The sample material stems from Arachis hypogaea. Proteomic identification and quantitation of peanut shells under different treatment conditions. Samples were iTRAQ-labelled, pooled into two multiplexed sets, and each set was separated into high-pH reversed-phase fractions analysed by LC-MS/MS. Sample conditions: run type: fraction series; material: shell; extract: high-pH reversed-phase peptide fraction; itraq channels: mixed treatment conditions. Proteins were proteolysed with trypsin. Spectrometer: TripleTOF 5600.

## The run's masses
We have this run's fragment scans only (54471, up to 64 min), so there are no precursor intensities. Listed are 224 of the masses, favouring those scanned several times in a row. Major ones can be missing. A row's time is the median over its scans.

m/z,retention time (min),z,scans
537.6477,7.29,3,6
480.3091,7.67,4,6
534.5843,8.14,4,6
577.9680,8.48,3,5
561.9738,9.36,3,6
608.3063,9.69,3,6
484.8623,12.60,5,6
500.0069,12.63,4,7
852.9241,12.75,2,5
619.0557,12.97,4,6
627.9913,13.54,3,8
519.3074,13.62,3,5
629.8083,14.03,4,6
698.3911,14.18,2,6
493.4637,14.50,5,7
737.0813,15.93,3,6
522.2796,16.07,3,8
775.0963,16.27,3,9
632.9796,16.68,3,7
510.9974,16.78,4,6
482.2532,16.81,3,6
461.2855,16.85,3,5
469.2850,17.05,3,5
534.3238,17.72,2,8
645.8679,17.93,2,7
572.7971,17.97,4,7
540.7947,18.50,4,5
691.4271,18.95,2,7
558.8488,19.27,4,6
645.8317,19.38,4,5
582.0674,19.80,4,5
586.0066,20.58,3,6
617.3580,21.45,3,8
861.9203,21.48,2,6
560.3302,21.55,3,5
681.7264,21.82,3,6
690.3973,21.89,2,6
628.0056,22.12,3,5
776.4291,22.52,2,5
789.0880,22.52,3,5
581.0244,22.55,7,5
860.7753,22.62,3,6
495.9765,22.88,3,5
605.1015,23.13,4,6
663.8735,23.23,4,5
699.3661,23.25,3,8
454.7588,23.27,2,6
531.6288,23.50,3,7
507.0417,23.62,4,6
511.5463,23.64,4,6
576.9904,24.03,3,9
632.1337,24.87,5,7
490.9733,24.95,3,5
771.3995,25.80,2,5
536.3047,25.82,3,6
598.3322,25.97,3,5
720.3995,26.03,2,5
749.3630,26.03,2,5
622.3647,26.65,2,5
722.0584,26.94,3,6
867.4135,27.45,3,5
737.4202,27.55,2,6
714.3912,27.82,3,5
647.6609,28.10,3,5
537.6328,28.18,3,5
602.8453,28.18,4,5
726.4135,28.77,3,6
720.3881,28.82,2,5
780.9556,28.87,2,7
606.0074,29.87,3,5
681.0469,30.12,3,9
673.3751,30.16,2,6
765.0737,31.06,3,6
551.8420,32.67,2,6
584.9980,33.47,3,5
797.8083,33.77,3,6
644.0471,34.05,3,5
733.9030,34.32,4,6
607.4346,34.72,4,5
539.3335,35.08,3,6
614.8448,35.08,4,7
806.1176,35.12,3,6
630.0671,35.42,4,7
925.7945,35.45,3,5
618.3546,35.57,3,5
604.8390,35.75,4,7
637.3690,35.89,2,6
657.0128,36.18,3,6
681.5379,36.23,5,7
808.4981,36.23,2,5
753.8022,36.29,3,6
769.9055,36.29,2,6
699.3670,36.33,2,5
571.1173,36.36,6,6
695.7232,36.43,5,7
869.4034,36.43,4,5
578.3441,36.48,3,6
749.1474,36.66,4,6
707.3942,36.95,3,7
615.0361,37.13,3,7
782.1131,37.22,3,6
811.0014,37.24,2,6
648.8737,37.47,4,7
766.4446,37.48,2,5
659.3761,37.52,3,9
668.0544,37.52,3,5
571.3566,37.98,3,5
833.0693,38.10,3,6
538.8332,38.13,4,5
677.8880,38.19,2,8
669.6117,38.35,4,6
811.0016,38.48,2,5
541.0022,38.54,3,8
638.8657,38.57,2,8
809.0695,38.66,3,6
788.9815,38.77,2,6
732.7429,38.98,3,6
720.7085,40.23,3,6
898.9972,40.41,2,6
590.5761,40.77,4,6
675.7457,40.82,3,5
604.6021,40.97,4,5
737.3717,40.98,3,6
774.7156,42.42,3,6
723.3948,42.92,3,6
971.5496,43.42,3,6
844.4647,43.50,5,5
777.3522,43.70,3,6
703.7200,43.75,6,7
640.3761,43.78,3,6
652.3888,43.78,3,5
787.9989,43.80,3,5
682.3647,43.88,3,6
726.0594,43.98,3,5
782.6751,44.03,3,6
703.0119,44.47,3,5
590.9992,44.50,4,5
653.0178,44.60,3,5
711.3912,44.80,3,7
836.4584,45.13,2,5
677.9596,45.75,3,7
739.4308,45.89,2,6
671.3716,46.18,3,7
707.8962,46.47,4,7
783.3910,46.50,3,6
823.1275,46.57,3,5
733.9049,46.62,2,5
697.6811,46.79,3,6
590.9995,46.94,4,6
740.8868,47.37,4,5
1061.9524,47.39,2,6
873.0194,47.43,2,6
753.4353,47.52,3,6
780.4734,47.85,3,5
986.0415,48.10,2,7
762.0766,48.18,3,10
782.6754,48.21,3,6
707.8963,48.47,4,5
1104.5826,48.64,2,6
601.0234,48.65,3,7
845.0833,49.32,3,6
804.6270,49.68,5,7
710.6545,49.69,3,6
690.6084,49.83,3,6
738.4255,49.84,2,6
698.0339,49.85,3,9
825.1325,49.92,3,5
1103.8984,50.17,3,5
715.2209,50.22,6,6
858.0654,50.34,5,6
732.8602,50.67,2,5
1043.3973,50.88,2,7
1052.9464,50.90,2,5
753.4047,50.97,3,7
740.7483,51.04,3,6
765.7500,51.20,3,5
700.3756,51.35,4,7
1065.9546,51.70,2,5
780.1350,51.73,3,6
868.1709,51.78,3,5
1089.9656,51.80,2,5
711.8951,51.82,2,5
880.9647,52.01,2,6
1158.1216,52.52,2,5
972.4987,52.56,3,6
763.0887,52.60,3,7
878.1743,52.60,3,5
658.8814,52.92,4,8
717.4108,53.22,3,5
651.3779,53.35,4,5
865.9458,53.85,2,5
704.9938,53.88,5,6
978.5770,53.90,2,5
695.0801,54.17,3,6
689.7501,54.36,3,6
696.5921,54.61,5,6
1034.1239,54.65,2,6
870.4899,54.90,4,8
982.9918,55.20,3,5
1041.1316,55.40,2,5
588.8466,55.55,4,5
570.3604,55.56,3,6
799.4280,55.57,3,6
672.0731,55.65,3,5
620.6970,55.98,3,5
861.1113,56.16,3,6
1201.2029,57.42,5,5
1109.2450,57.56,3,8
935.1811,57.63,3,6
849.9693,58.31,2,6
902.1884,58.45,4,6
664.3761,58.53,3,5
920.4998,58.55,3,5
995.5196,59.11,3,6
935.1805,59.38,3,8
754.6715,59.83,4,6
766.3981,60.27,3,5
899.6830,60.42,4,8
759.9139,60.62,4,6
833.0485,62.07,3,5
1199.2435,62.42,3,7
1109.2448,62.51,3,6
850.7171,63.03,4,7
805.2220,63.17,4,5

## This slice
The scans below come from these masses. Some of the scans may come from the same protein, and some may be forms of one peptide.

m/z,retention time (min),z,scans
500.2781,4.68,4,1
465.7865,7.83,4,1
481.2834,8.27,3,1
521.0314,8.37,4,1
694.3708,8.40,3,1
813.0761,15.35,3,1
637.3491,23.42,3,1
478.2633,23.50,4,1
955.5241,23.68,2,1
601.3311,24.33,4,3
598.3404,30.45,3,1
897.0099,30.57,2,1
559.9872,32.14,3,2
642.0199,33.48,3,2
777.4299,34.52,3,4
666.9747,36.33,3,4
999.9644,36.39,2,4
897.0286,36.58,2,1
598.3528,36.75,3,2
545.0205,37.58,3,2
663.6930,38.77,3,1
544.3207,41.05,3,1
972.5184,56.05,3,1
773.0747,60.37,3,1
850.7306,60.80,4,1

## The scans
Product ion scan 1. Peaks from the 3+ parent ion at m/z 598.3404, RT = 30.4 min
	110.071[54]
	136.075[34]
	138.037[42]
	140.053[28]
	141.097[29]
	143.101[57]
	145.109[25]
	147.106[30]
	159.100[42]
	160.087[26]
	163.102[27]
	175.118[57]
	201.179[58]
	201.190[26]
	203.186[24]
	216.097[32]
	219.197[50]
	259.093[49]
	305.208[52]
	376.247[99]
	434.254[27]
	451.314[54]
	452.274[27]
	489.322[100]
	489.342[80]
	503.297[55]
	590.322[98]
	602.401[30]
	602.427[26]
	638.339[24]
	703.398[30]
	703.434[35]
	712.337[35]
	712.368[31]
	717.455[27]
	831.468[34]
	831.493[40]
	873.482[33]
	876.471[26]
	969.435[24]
Best hit: (+304.21)-ALIDSSAGAISGAISR
Probability correct: 99%
Other possibilities: none
Protein: Mitochondrial thiamine pyrophosphate carrier (Ahy_A04g020769, A0A445DIJ0)
Fragment matches: 376.247 b1, 590.322 y6, 489.342 b2, 175.118 y1, 503.297 y5, 831.468 y9, 873.482 b6-H2O, 216.097 internal SAG, 703.398 y7, 717.455 b4, 602.427 b3

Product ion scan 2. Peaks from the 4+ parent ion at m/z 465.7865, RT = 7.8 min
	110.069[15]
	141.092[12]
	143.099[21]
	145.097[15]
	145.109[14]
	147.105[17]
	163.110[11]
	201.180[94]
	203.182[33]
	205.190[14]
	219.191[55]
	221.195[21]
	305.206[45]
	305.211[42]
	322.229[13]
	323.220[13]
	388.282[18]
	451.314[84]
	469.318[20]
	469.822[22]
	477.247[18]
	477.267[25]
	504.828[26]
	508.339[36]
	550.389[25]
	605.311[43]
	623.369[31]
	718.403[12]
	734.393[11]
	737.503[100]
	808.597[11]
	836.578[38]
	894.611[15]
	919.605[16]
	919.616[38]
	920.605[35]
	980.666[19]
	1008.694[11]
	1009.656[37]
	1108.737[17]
Best hit: no confident match

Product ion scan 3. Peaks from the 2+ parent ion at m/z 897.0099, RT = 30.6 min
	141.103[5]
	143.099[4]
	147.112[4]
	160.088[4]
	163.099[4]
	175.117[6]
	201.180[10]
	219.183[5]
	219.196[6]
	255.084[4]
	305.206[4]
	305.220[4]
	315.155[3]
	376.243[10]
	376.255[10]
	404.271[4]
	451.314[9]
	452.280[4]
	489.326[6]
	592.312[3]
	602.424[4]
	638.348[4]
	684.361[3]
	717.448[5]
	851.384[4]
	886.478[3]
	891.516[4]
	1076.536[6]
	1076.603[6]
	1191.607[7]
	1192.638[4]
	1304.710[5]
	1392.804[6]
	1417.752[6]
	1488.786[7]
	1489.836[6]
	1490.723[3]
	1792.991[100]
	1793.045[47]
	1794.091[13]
Same neutral mass as scan 1, at another charge and at about the same time. Recurring here: that scan's b1, b3, b4 and y1.
Best hit: (+304.21)-ALIDSSAGAISGAISR
Probability correct: 90%
Other possibilities: none
Protein: Mitochondrial thiamine pyrophosphate carrier (Ahy_A04g020769, A0A445DIJ0)
Fragment matches: 376.255 b1, 1191.607 y13, 1417.752 y15, 175.117 y1, 489.326 b2, 717.448 b4, 1304.710 y14, 891.516 b6, 602.424 b3

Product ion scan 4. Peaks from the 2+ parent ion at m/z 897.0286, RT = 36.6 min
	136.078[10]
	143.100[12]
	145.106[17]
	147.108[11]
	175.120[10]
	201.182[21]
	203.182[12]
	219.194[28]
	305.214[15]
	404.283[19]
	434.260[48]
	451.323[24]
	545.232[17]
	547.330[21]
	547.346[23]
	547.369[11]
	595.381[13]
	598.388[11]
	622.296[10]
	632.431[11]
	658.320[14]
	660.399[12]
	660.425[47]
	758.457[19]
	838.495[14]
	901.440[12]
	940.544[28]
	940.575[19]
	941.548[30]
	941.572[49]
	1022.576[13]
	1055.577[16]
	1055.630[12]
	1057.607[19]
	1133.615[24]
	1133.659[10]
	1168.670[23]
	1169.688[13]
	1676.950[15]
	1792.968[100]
Best hit: (+304.21)-EIIPQFYFK(+304.21)
Probability correct: 99%
Other possibilities: none
Protein: EF-hand domain-containing protein (Ahy_B09g097843, A0A444XQJ0)
Fragment matches: 434.260 b1, 660.425 b3, 1133.615 y6, 451.323 y1, 547.346 b2, 305.214 whole tag, 632.431 a3, 598.388 y2, 136.078 immonium Y

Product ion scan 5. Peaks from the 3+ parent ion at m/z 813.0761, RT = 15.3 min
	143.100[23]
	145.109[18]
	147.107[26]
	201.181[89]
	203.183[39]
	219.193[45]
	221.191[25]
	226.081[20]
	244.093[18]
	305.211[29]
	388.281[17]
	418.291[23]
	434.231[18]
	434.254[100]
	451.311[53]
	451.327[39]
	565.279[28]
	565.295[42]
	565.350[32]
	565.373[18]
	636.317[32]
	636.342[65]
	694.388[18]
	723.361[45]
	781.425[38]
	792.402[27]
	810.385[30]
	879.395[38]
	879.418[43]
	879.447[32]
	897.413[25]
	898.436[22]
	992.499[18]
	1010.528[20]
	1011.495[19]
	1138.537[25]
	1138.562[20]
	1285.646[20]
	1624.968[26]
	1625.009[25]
Best hit: (+304.21)-EMASSSLQFNEQSENK(+304.21)
Probability correct: 99%
Other possibilities: none
Protein: starch synthase (Ahy_B10g105501, A0A444X849)
Fragment matches: 434.254 b1, 636.342 b3, 451.311 y1, 723.361 b4, 879.418 b6-H2O, 565.295 b2, 781.425 y4, 565.350 y2, 810.385 b5, 305.211 whole tag, 792.402 b5-H2O, 897.413 b6, 1138.562 b8, 1010.528 b7, 1285.646 b9, 226.081 internal NE-H2O, 694.388 y3, 992.499 b7-H2O, 244.093 internal NE

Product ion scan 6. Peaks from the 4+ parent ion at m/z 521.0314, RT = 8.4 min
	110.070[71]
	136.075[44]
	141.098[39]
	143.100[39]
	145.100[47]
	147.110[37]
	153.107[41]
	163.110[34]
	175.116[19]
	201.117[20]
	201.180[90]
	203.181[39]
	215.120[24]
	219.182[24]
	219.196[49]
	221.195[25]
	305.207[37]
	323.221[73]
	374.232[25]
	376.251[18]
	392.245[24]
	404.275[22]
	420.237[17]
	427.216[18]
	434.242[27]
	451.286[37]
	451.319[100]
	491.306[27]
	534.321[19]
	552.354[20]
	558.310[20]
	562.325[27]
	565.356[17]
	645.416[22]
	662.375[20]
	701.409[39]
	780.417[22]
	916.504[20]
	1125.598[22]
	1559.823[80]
Best hit: (+304.21)-STTGENAQLSSSYK(+304.21)
Probability correct: 90%
Other possibilities: none
Protein: AMP deaminase (Ahy_A03g010976, A0A445DP62)
Fragment matches: 451.319 y1, 136.075 immonium Y, 701.409 y3, 392.245 b1, 780.417 b5

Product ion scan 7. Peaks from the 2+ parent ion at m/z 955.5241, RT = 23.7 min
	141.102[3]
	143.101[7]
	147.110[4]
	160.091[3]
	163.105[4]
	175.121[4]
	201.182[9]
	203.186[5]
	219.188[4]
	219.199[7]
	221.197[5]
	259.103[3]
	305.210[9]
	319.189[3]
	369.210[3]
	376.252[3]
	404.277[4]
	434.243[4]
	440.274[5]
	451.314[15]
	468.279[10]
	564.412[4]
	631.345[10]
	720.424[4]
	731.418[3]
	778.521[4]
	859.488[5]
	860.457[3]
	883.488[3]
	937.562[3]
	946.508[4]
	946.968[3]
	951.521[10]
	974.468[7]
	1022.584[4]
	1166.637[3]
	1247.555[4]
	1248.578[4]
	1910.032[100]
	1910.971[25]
Best hit: (+304.21)-YYLDDSADVIK(+304.21)
Probability correct: 99%
Other possibilities: none
Protein: alpha,alpha-trehalose-phosphate synthase (UDP-forming) (Ahy_A05g025334, A0A445D852)
Fragment matches: 451.314 y1, 468.279 b1, 631.345 b2, 974.468 b5, 440.274 a1, 1247.555 b8, 564.412 y2, 946.508 precursor-H2O++, 1166.637 y8

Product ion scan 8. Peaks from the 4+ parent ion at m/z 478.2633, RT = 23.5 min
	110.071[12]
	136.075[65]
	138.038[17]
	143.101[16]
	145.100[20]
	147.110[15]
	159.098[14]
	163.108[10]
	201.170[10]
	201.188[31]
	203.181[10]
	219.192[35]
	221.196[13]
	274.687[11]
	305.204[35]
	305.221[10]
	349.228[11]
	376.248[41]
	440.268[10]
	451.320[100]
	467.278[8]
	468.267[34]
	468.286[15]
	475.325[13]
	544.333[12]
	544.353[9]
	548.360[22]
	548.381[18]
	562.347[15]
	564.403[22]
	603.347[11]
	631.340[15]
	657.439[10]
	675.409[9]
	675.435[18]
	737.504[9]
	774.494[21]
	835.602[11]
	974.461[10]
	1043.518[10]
The same neutral mass as scan 7, at another charge and at about the same time. Recurring here: that scan's b1, b2, b5, y1 and y2.
Best hit: (+304.21)-YYLDDSADVIK(+304.21)
Probability correct: 99%
Other possibilities: none
Protein: alpha,alpha-trehalose-phosphate synthase (UDP-forming) (Ahy_A05g025334, A0A445D852)
Fragment matches: 451.320 y1, 136.075 immonium Y, 468.267 b1, 564.403 y2, 631.340 b2, 603.347 a2, 1043.518 b6-H2O, 974.461 b5

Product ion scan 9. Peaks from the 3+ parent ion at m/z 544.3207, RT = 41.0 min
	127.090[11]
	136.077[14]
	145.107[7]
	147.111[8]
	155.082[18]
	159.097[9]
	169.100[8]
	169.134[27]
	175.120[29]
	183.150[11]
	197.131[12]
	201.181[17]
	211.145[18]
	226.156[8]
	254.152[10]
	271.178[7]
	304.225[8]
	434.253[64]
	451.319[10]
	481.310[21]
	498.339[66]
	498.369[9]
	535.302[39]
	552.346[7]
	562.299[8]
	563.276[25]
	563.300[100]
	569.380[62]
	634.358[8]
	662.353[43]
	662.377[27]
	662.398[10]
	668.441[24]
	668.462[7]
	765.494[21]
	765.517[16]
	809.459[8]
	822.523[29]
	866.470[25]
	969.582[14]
Best hit: (+304.21)-EEVFGPVAPLLR
Probability correct: 99%
Other possibilities: none
Protein: Succinate-semialdehyde dehydrogenase (Ahy_A07g035935, A0A445CEU3)
Fragment matches: 563.300 b2, 498.339 y4, 434.253 b1, 569.380 y5, 535.302 a2, 822.523 y8, 175.120 y1, 662.377 b3, 169.134 internal PV-CO, 866.470 b5, 668.441 y6, 481.310 y4-NH3, 765.494 y7, 155.082 internal GP, 211.145 internal PL, 969.582 y9, 197.131 internal PV, 183.150 internal PL-CO, 254.152 internal GPV, 169.100 internal AP, 271.178 y2-NH3, 552.346 y5-NH3

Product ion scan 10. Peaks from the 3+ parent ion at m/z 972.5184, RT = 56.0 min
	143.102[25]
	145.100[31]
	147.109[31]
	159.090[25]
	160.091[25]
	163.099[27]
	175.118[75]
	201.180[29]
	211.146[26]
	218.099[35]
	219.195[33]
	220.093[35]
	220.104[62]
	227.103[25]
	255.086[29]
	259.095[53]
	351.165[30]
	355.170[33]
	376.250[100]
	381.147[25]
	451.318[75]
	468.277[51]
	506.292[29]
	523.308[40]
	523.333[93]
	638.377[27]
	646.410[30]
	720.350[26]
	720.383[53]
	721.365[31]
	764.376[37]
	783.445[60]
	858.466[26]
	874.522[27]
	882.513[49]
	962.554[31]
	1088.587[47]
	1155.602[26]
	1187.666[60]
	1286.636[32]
Best hit: (+304.21)-AFPYVSSTEVDDIVDVQTPILFR
Probability correct: 90%
Other possibilities: none
Protein: CCAAT-binding factor domain-containing protein (Ahy_A09g045354, A0A445BM55)
Fragment matches: 376.250 b1, 175.118 y1, 783.445 b4, 1187.666 y10, 882.513 b5, 523.308 b2, 1286.636 b9, 874.522 y7

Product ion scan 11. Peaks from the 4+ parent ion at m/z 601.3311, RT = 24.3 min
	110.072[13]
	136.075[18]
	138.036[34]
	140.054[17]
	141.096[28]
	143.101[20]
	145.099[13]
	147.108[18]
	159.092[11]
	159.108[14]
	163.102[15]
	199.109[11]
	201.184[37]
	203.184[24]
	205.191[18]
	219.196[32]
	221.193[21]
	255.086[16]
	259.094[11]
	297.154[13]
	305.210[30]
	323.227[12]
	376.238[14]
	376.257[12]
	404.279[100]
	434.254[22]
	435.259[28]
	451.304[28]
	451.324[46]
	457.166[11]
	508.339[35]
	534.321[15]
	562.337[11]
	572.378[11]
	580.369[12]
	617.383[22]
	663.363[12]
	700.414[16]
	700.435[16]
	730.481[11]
Best hit: (+304.21)-VPAQIPSPEDDAEQLGK(+304.21)
Probability correct: 85%
Other possibilities: none
Protein: Annexin (AnnAh2, A0A0F7CUC1)
Fragment matches: 404.279 b1, 451.324 y1, 508.339 y2, 700.435 b4, 572.378 b3

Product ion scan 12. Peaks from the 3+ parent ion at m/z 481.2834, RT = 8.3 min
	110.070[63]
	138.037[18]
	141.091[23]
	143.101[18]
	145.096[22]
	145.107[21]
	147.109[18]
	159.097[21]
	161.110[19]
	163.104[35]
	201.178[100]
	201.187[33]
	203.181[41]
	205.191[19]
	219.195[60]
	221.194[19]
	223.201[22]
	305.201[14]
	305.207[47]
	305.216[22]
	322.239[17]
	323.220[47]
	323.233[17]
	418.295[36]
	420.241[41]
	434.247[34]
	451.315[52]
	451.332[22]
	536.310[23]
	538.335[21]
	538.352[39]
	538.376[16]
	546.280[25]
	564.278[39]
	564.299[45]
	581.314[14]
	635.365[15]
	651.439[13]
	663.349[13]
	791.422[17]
Best hit: (+304.21)-DGSVQLSK(+304.21)
Probability correct: 99%
Other possibilities: none
Protein: DUF985 domain-containing protein (Ahy_B04g068900, A0A444ZB05)
Fragment matches: 451.315 y1, 564.299 b3, 420.241 b1, 538.352 y2, 546.280 b3-H2O, 791.422 b5, 635.365 a4, 663.349 b4, 651.439 y3

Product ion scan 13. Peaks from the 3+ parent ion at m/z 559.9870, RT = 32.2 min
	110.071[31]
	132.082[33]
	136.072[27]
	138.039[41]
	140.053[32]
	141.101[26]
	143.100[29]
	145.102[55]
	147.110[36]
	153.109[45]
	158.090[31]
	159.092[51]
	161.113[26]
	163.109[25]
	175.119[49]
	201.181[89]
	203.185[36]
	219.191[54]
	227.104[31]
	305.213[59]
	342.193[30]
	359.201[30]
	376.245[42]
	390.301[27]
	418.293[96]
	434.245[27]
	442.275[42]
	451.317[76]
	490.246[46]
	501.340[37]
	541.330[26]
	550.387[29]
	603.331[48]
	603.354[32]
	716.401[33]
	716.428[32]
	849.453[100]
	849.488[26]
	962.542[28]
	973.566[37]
Best hit: (+304.21)-ITAGSDILLMPSR
Probability correct: 99%
Other possibilities: none
Protein: starch synthase (Ahy_B10g105501, A0A444X849)
Fragment matches: 849.453 b6, 418.293 b1, 305.213 whole tag, 175.119 y1, 603.331 y5, 490.246 y4, 501.340 b2-H2O, 716.401 y6, 716.428 b5-H2O, 158.090 y1-NH3, 359.201 y3, 962.542 b7, 390.301 a1

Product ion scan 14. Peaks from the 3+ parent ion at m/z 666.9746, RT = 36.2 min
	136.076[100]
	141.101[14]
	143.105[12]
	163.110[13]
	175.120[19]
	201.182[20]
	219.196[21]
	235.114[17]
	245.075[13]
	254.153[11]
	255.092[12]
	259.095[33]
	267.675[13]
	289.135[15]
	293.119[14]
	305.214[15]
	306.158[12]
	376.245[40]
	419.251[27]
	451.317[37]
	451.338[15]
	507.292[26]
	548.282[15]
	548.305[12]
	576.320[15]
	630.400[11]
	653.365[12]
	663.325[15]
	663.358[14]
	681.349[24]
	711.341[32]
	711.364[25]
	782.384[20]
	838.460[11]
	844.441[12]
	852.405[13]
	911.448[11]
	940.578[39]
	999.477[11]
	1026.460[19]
Best hit: (+304.21)-AMSSYEDEAYEIMR
Probability correct: 99%
Other possibilities: none
Protein: dolichyl-diphosphooligosaccharide--protein glycotransferase (Ahy_B05g074386, A0A444YYQ4)
Fragment matches: 136.076 immonium Y, 376.245 b1, 711.341 y5, 419.251 y3, 507.292 b2, 681.349 b4, 782.384 y6, 1026.460 y8, 175.120 y1, 289.135 y2-NH3, 548.282 y4, 305.214 whole tag, 576.320 b3-H2O, 245.075 internal ED, 306.158 y2

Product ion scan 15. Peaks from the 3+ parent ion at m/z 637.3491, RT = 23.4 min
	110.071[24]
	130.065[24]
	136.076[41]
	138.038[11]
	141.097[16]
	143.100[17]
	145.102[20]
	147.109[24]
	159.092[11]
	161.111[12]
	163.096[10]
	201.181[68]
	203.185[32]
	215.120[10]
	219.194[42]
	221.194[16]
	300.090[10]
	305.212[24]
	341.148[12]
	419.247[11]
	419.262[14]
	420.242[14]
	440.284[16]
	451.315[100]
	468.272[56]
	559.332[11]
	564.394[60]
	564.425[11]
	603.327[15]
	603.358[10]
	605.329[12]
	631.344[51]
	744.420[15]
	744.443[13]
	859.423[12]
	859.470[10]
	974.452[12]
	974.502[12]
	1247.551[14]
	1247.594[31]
Same neutral mass as scan 8, at another charge and at about the same time. Shared peaks include that scan's b1, b2, y1 and y2.
Best hit: (+304.21)-YYLDDSADVIK(+304.21)
Probability correct: 99%
Other possibilities: none
Protein: alpha,alpha-trehalose-phosphate synthase (UDP-forming) (Ahy_A05g025334, A0A445D852)
Fragment matches: 451.315 y1, 564.394 y2, 468.272 b1, 631.344 b2, 136.076 immonium Y, 1247.594 b8, 305.212 whole tag, 440.284 a1, 744.420 b3

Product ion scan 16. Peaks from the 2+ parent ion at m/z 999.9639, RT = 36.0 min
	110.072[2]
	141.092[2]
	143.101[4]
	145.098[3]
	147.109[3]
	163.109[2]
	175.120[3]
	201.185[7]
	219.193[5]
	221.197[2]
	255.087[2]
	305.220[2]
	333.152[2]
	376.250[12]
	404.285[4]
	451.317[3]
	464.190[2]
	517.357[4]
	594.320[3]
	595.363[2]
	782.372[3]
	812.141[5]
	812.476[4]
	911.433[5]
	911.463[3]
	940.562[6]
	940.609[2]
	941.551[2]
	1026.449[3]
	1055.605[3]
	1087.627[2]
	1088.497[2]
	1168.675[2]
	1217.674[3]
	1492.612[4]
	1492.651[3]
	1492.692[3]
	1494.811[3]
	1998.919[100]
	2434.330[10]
Same neutral mass as scan 14, in a different charge state and at about the same time. The peaks in common include that scan's b1, y1, y6 and y8.
Best hit: (+304.21)-AMSSYEDEAYEIMR
Probability correct: 90%
Other possibilities: none
Protein: dolichyl-diphosphooligosaccharide--protein glycotransferase (Ahy_B05g074386, A0A444YYQ4)
Fragment matches: 1998.919 precursor, 376.250 b1, 911.433 y7, 1492.612 y12, 1026.449 y8, 175.120 y1, 782.372 y6, 594.320 b3, 1088.497 b7

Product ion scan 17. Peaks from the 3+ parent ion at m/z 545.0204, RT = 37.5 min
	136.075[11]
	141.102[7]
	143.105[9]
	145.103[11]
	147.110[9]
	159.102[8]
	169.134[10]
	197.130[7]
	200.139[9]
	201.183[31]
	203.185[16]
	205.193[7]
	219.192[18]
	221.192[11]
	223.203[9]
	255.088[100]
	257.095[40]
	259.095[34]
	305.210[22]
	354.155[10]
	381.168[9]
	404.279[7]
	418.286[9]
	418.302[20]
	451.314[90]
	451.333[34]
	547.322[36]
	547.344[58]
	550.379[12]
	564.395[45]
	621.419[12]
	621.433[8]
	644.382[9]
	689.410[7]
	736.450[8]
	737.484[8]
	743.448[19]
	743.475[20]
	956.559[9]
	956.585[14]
Best hit: (+304.21)-LEPVVNLLK(+304.21)
Probability correct: 99%
Other possibilities: none
Protein: Threonylcarbamoyl-AMP synthase (Ahy_B06g084764, A0A444YSP6)
Fragment matches: 451.314 y1, 564.395 y2, 547.322 b2, 305.210 whole tag, 743.448 b4, 418.286 b1, 644.382 b3, 956.559 b6

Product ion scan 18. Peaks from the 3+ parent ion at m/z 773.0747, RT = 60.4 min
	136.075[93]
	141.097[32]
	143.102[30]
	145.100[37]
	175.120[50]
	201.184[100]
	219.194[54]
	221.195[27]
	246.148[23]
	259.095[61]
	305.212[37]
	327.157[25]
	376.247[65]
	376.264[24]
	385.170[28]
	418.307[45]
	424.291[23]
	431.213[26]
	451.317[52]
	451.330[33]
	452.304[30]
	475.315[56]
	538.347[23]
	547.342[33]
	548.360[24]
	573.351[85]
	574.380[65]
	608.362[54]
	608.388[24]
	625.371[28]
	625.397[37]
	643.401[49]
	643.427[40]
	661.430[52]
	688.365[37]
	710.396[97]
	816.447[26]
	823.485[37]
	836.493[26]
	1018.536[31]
Best hit: (+304.21)-LEYLEEAFTTQN(+0.98)WIVR
Probability correct: 90%
Other possibilities: (+304.21)-LEYLEEAFTTQ(+0.98)NWIVR - 5%
The site of the modification is ambiguous.
Protein: dolichyl-diphosphooligosaccharide--protein glycotransferase (Ahy_B05g074386, A0A444YYQ4)
Fragment matches, taking the likeliest candidate: 710.396 b3, 136.075 immonium Y, 573.351 y4, 175.120 y1, 688.365 y5, 305.212 whole tag, 823.485 b4, 547.342 b2, 1018.536 y8, 816.447 y6

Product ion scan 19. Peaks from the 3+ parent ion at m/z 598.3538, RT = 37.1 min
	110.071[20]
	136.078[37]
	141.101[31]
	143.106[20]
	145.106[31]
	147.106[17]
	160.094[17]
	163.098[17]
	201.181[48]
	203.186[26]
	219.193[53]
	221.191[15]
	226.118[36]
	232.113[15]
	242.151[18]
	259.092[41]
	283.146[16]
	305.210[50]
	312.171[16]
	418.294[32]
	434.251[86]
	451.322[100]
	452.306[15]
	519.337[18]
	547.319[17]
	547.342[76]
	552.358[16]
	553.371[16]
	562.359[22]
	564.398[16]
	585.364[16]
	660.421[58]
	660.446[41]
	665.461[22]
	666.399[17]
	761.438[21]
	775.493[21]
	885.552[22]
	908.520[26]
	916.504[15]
Same neutral mass as scan 4, at another charge. The peaks in common include that scan's b1, b2, b3 and y1.
Best hit: (+304.21)-EIIPQFYFK(+304.21)
Probability correct: 99%
Other possibilities: none
Protein: EF-hand domain-containing protein (Ahy_B09g097843, A0A444XQJ0)
Fragment matches: 451.322 y1, 434.251 b1, 547.342 b2, 660.421 b3, 136.078 immonium Y, 908.520 y4, 885.552 b5, 761.438 y3, 519.337 a2

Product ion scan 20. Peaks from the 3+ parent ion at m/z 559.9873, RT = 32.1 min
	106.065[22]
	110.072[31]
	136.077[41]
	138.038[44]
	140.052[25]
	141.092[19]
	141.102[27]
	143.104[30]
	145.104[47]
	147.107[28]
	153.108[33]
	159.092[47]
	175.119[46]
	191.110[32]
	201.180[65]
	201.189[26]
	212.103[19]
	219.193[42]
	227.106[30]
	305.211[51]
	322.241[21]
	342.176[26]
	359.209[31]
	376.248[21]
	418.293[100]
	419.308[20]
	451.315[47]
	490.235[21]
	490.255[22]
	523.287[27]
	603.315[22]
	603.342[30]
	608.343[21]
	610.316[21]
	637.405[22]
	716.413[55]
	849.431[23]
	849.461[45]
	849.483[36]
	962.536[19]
Same precursor as scan 13 and at about the same time. Shared peaks include scan 13's b1, b6, b7, y1, y3, y4 and y6.
Best hit: (+304.21)-ITAGSDILLMPSR
Probability correct: 99%
Other possibilities: none
Protein: starch synthase (Ahy_B10g105501, A0A444X849)
Fragment matches: 418.293 b1, 716.413 y6, 305.211 whole tag, 175.119 y1, 849.461 b6, 359.209 y3, 342.176 y3-NH3, 490.235 y4, 962.536 b7

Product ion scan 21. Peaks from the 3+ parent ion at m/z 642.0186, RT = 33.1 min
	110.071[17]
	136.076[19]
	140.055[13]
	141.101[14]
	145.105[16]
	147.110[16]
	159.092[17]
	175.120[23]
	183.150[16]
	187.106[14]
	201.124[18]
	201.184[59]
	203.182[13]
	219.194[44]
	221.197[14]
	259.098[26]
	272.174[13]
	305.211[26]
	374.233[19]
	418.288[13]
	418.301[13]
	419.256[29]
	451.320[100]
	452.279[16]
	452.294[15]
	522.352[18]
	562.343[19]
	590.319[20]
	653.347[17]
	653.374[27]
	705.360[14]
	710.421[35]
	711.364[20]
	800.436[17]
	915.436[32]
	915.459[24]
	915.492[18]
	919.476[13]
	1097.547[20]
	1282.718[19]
Best hit: (+304.21)-FSGGFDISVMQK(+304.21)
Probability correct: 99%
Other possibilities: none
Protein: Uncharacterized protein (Ahy_B05g074819, A0A444YZV2)
Fragment matches: 451.320 y1, 710.421 y3, 915.459 b6, 1097.547 b8-H2O, 562.343 y2-NH3, 800.436 b5, 653.347 b4, 452.279 b1

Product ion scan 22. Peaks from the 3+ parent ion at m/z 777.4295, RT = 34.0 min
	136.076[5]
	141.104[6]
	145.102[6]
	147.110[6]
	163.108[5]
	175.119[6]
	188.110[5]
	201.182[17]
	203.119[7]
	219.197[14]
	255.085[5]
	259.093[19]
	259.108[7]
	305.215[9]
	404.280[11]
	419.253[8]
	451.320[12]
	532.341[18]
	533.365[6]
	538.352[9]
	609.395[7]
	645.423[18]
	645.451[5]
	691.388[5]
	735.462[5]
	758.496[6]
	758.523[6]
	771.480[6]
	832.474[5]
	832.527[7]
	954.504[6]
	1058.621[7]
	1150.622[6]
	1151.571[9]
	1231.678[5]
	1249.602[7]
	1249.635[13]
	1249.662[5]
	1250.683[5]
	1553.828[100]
Best hit: (+304.21)-AAIAASLMDSSSSVANVK(+304.21)
Probability correct: 60%
Other possibilities: none
Protein: ubiquitinyl hydrolase 1 (Ahy_A02g006901, A0A445EAW0), if the peptide is right
Fragment matches: 451.320 y1, 305.215 whole tag, 771.480 b6-H2O, 533.365 y2-NH3, 735.462 y4

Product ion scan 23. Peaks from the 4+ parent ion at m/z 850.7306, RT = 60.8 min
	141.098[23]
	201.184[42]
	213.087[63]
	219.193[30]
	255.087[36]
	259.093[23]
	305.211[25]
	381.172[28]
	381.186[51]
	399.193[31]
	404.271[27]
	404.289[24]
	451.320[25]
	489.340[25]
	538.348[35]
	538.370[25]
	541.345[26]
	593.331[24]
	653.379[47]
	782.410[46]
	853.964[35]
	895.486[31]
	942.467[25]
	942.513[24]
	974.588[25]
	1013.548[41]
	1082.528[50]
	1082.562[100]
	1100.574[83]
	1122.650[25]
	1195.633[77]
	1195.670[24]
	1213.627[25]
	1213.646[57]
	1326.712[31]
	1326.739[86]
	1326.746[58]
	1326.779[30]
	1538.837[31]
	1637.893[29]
Best hit: (+304.21)-VHQTGDASILPDVSVELLVNLIEDSK(+304.21)
Probability correct: 99%
Other possibilities: none
Protein: Uncharacterized protein (Ahy_B05g074819, A0A444YZV2)
Fragment matches: 1082.562 b8-H2O, 1326.739 b10, 1100.574 b8, 1195.633 b9-H2O, 213.087 internal PD, 1213.646 b9, 653.379 y3, 782.410 y4, 1013.548 b7, 538.348 y2, 853.964 b14-H2O++, 399.193 internal PDVS, 895.486 y5, 1538.837 b12, 1637.893 b13, 541.345 b2, 451.320 y1, 1122.650 y7, 404.289 b1, 942.513 b6

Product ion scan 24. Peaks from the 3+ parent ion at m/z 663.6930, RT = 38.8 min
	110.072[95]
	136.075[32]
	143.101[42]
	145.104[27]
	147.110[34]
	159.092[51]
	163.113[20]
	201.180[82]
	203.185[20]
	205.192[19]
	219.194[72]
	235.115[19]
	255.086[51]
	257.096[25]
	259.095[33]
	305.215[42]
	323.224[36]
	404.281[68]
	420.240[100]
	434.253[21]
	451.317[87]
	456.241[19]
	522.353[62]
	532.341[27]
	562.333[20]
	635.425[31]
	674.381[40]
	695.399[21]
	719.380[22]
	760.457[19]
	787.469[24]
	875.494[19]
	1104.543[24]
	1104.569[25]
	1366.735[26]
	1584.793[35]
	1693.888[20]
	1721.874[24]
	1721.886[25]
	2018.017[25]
Best hit: unknown

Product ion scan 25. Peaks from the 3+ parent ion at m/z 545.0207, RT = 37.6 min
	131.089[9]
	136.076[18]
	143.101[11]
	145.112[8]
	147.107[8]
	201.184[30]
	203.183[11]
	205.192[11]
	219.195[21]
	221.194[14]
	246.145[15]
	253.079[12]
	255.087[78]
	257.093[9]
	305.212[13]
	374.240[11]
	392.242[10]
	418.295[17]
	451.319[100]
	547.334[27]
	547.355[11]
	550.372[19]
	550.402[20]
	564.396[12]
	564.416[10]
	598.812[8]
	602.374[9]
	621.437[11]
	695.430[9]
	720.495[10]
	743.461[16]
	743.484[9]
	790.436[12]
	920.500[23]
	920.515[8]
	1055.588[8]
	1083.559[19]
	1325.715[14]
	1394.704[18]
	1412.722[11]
Same precursor as scan 17 and at about the same time. The peaks in common include scan 17's b1, b2, b4, y1 and y2.
Best hit: (+304.21)-LEPVVNLLK(+304.21)
Probability correct: 99%
Other possibilities: none
Protein: Threonylcarbamoyl-AMP synthase (Ahy_B06g084764, A0A444YSP6)
Fragment matches: 451.319 y1, 547.334 b2, 418.295 b1, 743.461 b4, 305.212 whole tag, 564.396 y2

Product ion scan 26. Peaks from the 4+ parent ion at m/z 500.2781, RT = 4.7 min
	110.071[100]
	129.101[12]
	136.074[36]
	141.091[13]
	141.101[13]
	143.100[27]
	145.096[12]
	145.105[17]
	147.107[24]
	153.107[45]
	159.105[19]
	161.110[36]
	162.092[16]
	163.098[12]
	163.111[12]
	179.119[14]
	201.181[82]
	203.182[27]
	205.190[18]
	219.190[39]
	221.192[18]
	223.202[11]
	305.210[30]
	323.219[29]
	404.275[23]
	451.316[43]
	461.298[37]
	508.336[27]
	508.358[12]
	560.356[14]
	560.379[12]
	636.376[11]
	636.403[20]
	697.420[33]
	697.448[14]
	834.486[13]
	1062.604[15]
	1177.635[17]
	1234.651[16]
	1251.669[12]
Best hit: (+304.21)-VGVHHLDDGQQGK(+304.21)
Probability correct: 99%
Other possibilities: none
Protein: Uncharacterized protein (Ahy_B10g101289, A0A444WZC4)
Fragment matches: 110.071 immonium H, 451.316 y1, 461.298 b2, 697.420 b4, 305.210 whole tag, 508.336 y2, 404.275 b1, 636.403 y3, 1177.635 b8, 1234.651 b9, 1062.604 b7, 834.486 b5, 560.379 b3

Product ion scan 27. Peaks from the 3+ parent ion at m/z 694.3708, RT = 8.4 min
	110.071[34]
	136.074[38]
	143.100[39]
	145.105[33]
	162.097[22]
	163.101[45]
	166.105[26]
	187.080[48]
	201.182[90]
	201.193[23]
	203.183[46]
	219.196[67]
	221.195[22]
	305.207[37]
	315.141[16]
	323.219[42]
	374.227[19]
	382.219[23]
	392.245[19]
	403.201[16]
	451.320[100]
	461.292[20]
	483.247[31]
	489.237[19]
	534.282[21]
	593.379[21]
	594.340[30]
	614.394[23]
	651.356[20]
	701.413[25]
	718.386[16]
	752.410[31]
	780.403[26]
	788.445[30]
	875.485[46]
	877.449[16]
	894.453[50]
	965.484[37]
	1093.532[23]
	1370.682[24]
Same neutral mass as scan 6, in a different charge state and at about the same time. Shared peaks include that scan's b1, b5, y1 and y3.
Best hit: (+304.21)-STTGENAQLSSSYK(+304.21)
Probability correct: 99%
Other possibilities: none
Protein: AMP deaminase (Ahy_A03g010976, A0A445DP62)
Fragment matches: 451.320 y1, 894.453 b6, 875.485 y5, 136.074 immonium Y, 965.484 b7, 752.410 a5, 594.340 b3, 788.445 y4, 780.403 b5, 701.413 y3, 1093.532 b8, 651.356 b4, 392.245 b1

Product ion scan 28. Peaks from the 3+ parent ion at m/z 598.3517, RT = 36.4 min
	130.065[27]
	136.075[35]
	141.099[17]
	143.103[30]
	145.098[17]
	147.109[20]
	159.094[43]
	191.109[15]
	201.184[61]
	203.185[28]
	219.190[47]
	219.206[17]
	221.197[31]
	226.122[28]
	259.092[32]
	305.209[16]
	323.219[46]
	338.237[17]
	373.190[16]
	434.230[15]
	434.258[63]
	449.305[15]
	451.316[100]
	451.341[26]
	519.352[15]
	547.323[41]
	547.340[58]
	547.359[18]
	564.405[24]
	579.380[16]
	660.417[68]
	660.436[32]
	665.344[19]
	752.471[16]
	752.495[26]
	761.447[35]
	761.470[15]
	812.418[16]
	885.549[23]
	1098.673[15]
Same precursor as scan 19. Recurring here: scan 19's b1, b2, b3, b5, y1 and y3.
Best hit: (+304.21)-EIIPQFYFK(+304.21)
Probability correct: 98%
Other possibilities: none
Protein: EF-hand domain-containing protein (Ahy_B09g097843, A0A444XQJ0)
Fragment matches: 451.316 y1, 660.417 b3, 434.258 b1, 547.340 b2, 136.075 immonium Y, 761.447 y3, 885.549 b5, 373.190 internal PQF, 519.352 a2

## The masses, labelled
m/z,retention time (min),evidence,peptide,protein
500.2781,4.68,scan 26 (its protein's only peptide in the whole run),(+304.21)-VGVHHLDDGQQGK(+304.21),Uncharacterized protein (A0A444WZC4) (rests on one peptide)
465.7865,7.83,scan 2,not assigned,-
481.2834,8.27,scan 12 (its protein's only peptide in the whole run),(+304.21)-DGSVQLSK(+304.21),DUF985 domain-containing protein (A0A444ZB05) (rests on one peptide)
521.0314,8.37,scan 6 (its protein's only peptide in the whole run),(+304.21)-STTGENAQLSSSYK(+304.21),AMP deaminase (A0A445DP62) (rests on one peptide)
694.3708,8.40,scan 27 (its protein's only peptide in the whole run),(+304.21)-STTGENAQLSSSYK(+304.21),AMP deaminase (A0A445DP62) (rests on one peptide)
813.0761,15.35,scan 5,(+304.21)-EMASSSLQFNEQSENK(+304.21),starch synthase (A0A444X849)
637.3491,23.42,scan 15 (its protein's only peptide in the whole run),(+304.21)-YYLDDSADVIK(+304.21),"alpha,alpha-trehalose-phosphate synthase (UDP-forming) (A0A445D852) (rests on one peptide)"
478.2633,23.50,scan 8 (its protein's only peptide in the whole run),(+304.21)-YYLDDSADVIK(+304.21),"alpha,alpha-trehalose-phosphate synthase (UDP-forming) (A0A445D852) (rests on one peptide)"
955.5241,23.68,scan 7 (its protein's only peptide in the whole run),(+304.21)-YYLDDSADVIK(+304.21),"alpha,alpha-trehalose-phosphate synthase (UDP-forming) (A0A445D852) (rests on one peptide)"
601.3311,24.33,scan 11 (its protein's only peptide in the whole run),(+304.21)-VPAQIPSPEDDAEQLGK(+304.21),AnnAh2 (rests on one peptide)
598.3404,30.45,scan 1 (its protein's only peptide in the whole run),(+304.21)-ALIDSSAGAISGAISR,Mitochondrial thiamine pyrophosphate carrier (A0A445DIJ0) (rests on one peptide)
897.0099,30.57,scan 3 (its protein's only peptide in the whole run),(+304.21)-ALIDSSAGAISGAISR,Mitochondrial thiamine pyrophosphate carrier (A0A445DIJ0) (rests on one peptide)
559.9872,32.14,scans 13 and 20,(+304.21)-ITAGSDILLMPSR,starch synthase (A0A444X849)
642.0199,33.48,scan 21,(+304.21)-FSGGFDISVMQK(+304.21),Uncharacterized protein (A0A444YZV2)
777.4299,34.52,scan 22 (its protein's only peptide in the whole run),(+304.21)-AAIAASLMDSSSSVANVK(+304.21) (uncertain),"ubiquitinyl hydrolase 1 (A0A445EAW0), if the peptide is right (rests on one peptide)"
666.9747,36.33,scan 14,(+304.21)-AMSSYEDEAYEIMR,dolichyl-diphosphooligosaccharide--protein glycotransferase (A0A444YYQ4)
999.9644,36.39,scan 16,(+304.21)-AMSSYEDEAYEIMR,dolichyl-diphosphooligosaccharide--protein glycotransferase (A0A444YYQ4)
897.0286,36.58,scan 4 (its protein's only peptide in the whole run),(+304.21)-EIIPQFYFK(+304.21),EF-hand domain-containing protein (A0A444XQJ0) (rests on one peptide)
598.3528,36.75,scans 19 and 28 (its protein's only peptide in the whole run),(+304.21)-EIIPQFYFK(+304.21),EF-hand domain-containing protein (A0A444XQJ0) (rests on one peptide)
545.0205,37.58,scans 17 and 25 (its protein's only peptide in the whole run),(+304.21)-LEPVVNLLK(+304.21),Threonylcarbamoyl-AMP synthase (A0A444YSP6) (rests on one peptide)
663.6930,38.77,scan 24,not assigned,-
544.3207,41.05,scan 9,(+304.21)-EEVFGPVAPLLR,Succinate-semialdehyde dehydrogenase (A0A445CEU3)
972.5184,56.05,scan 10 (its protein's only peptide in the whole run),(+304.21)-AFPYVSSTEVDDIVDVQTPILFR,CCAAT-binding factor domain-containing protein (A0A445BM55) (rests on one peptide)
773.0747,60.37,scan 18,(+304.21)-LEYLEEAFTTQN(+0.98)WIVR (site uncertain),dolichyl-diphosphooligosaccharide--protein glycotransferase (A0A444YYQ4)
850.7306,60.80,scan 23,(+304.21)-VHQTGDASILPDVSVELLVNLIEDSK(+304.21),Uncharacterized protein (A0A444YZV2)

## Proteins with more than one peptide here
- Scans 5, 13 and 20: 2 peptides of starch synthase (Ahy_B10g105501, A0A444X849). These scans cover residues 195-210 and 647-659 of its 762 residues.
- Scans 14, 16 and 18: 2 peptides of dolichyl-diphosphooligosaccharide--protein glycotransferase (Ahy_B05g074386, A0A444YYQ4). These scans cover residues 599-612 and 713-728 of its 739 residues.
- Scans 21 and 23: 2 peptides of Uncharacterized protein (Ahy_B05g074819, A0A444YZV2). These scans cover residues 62-99 of its 725 residues.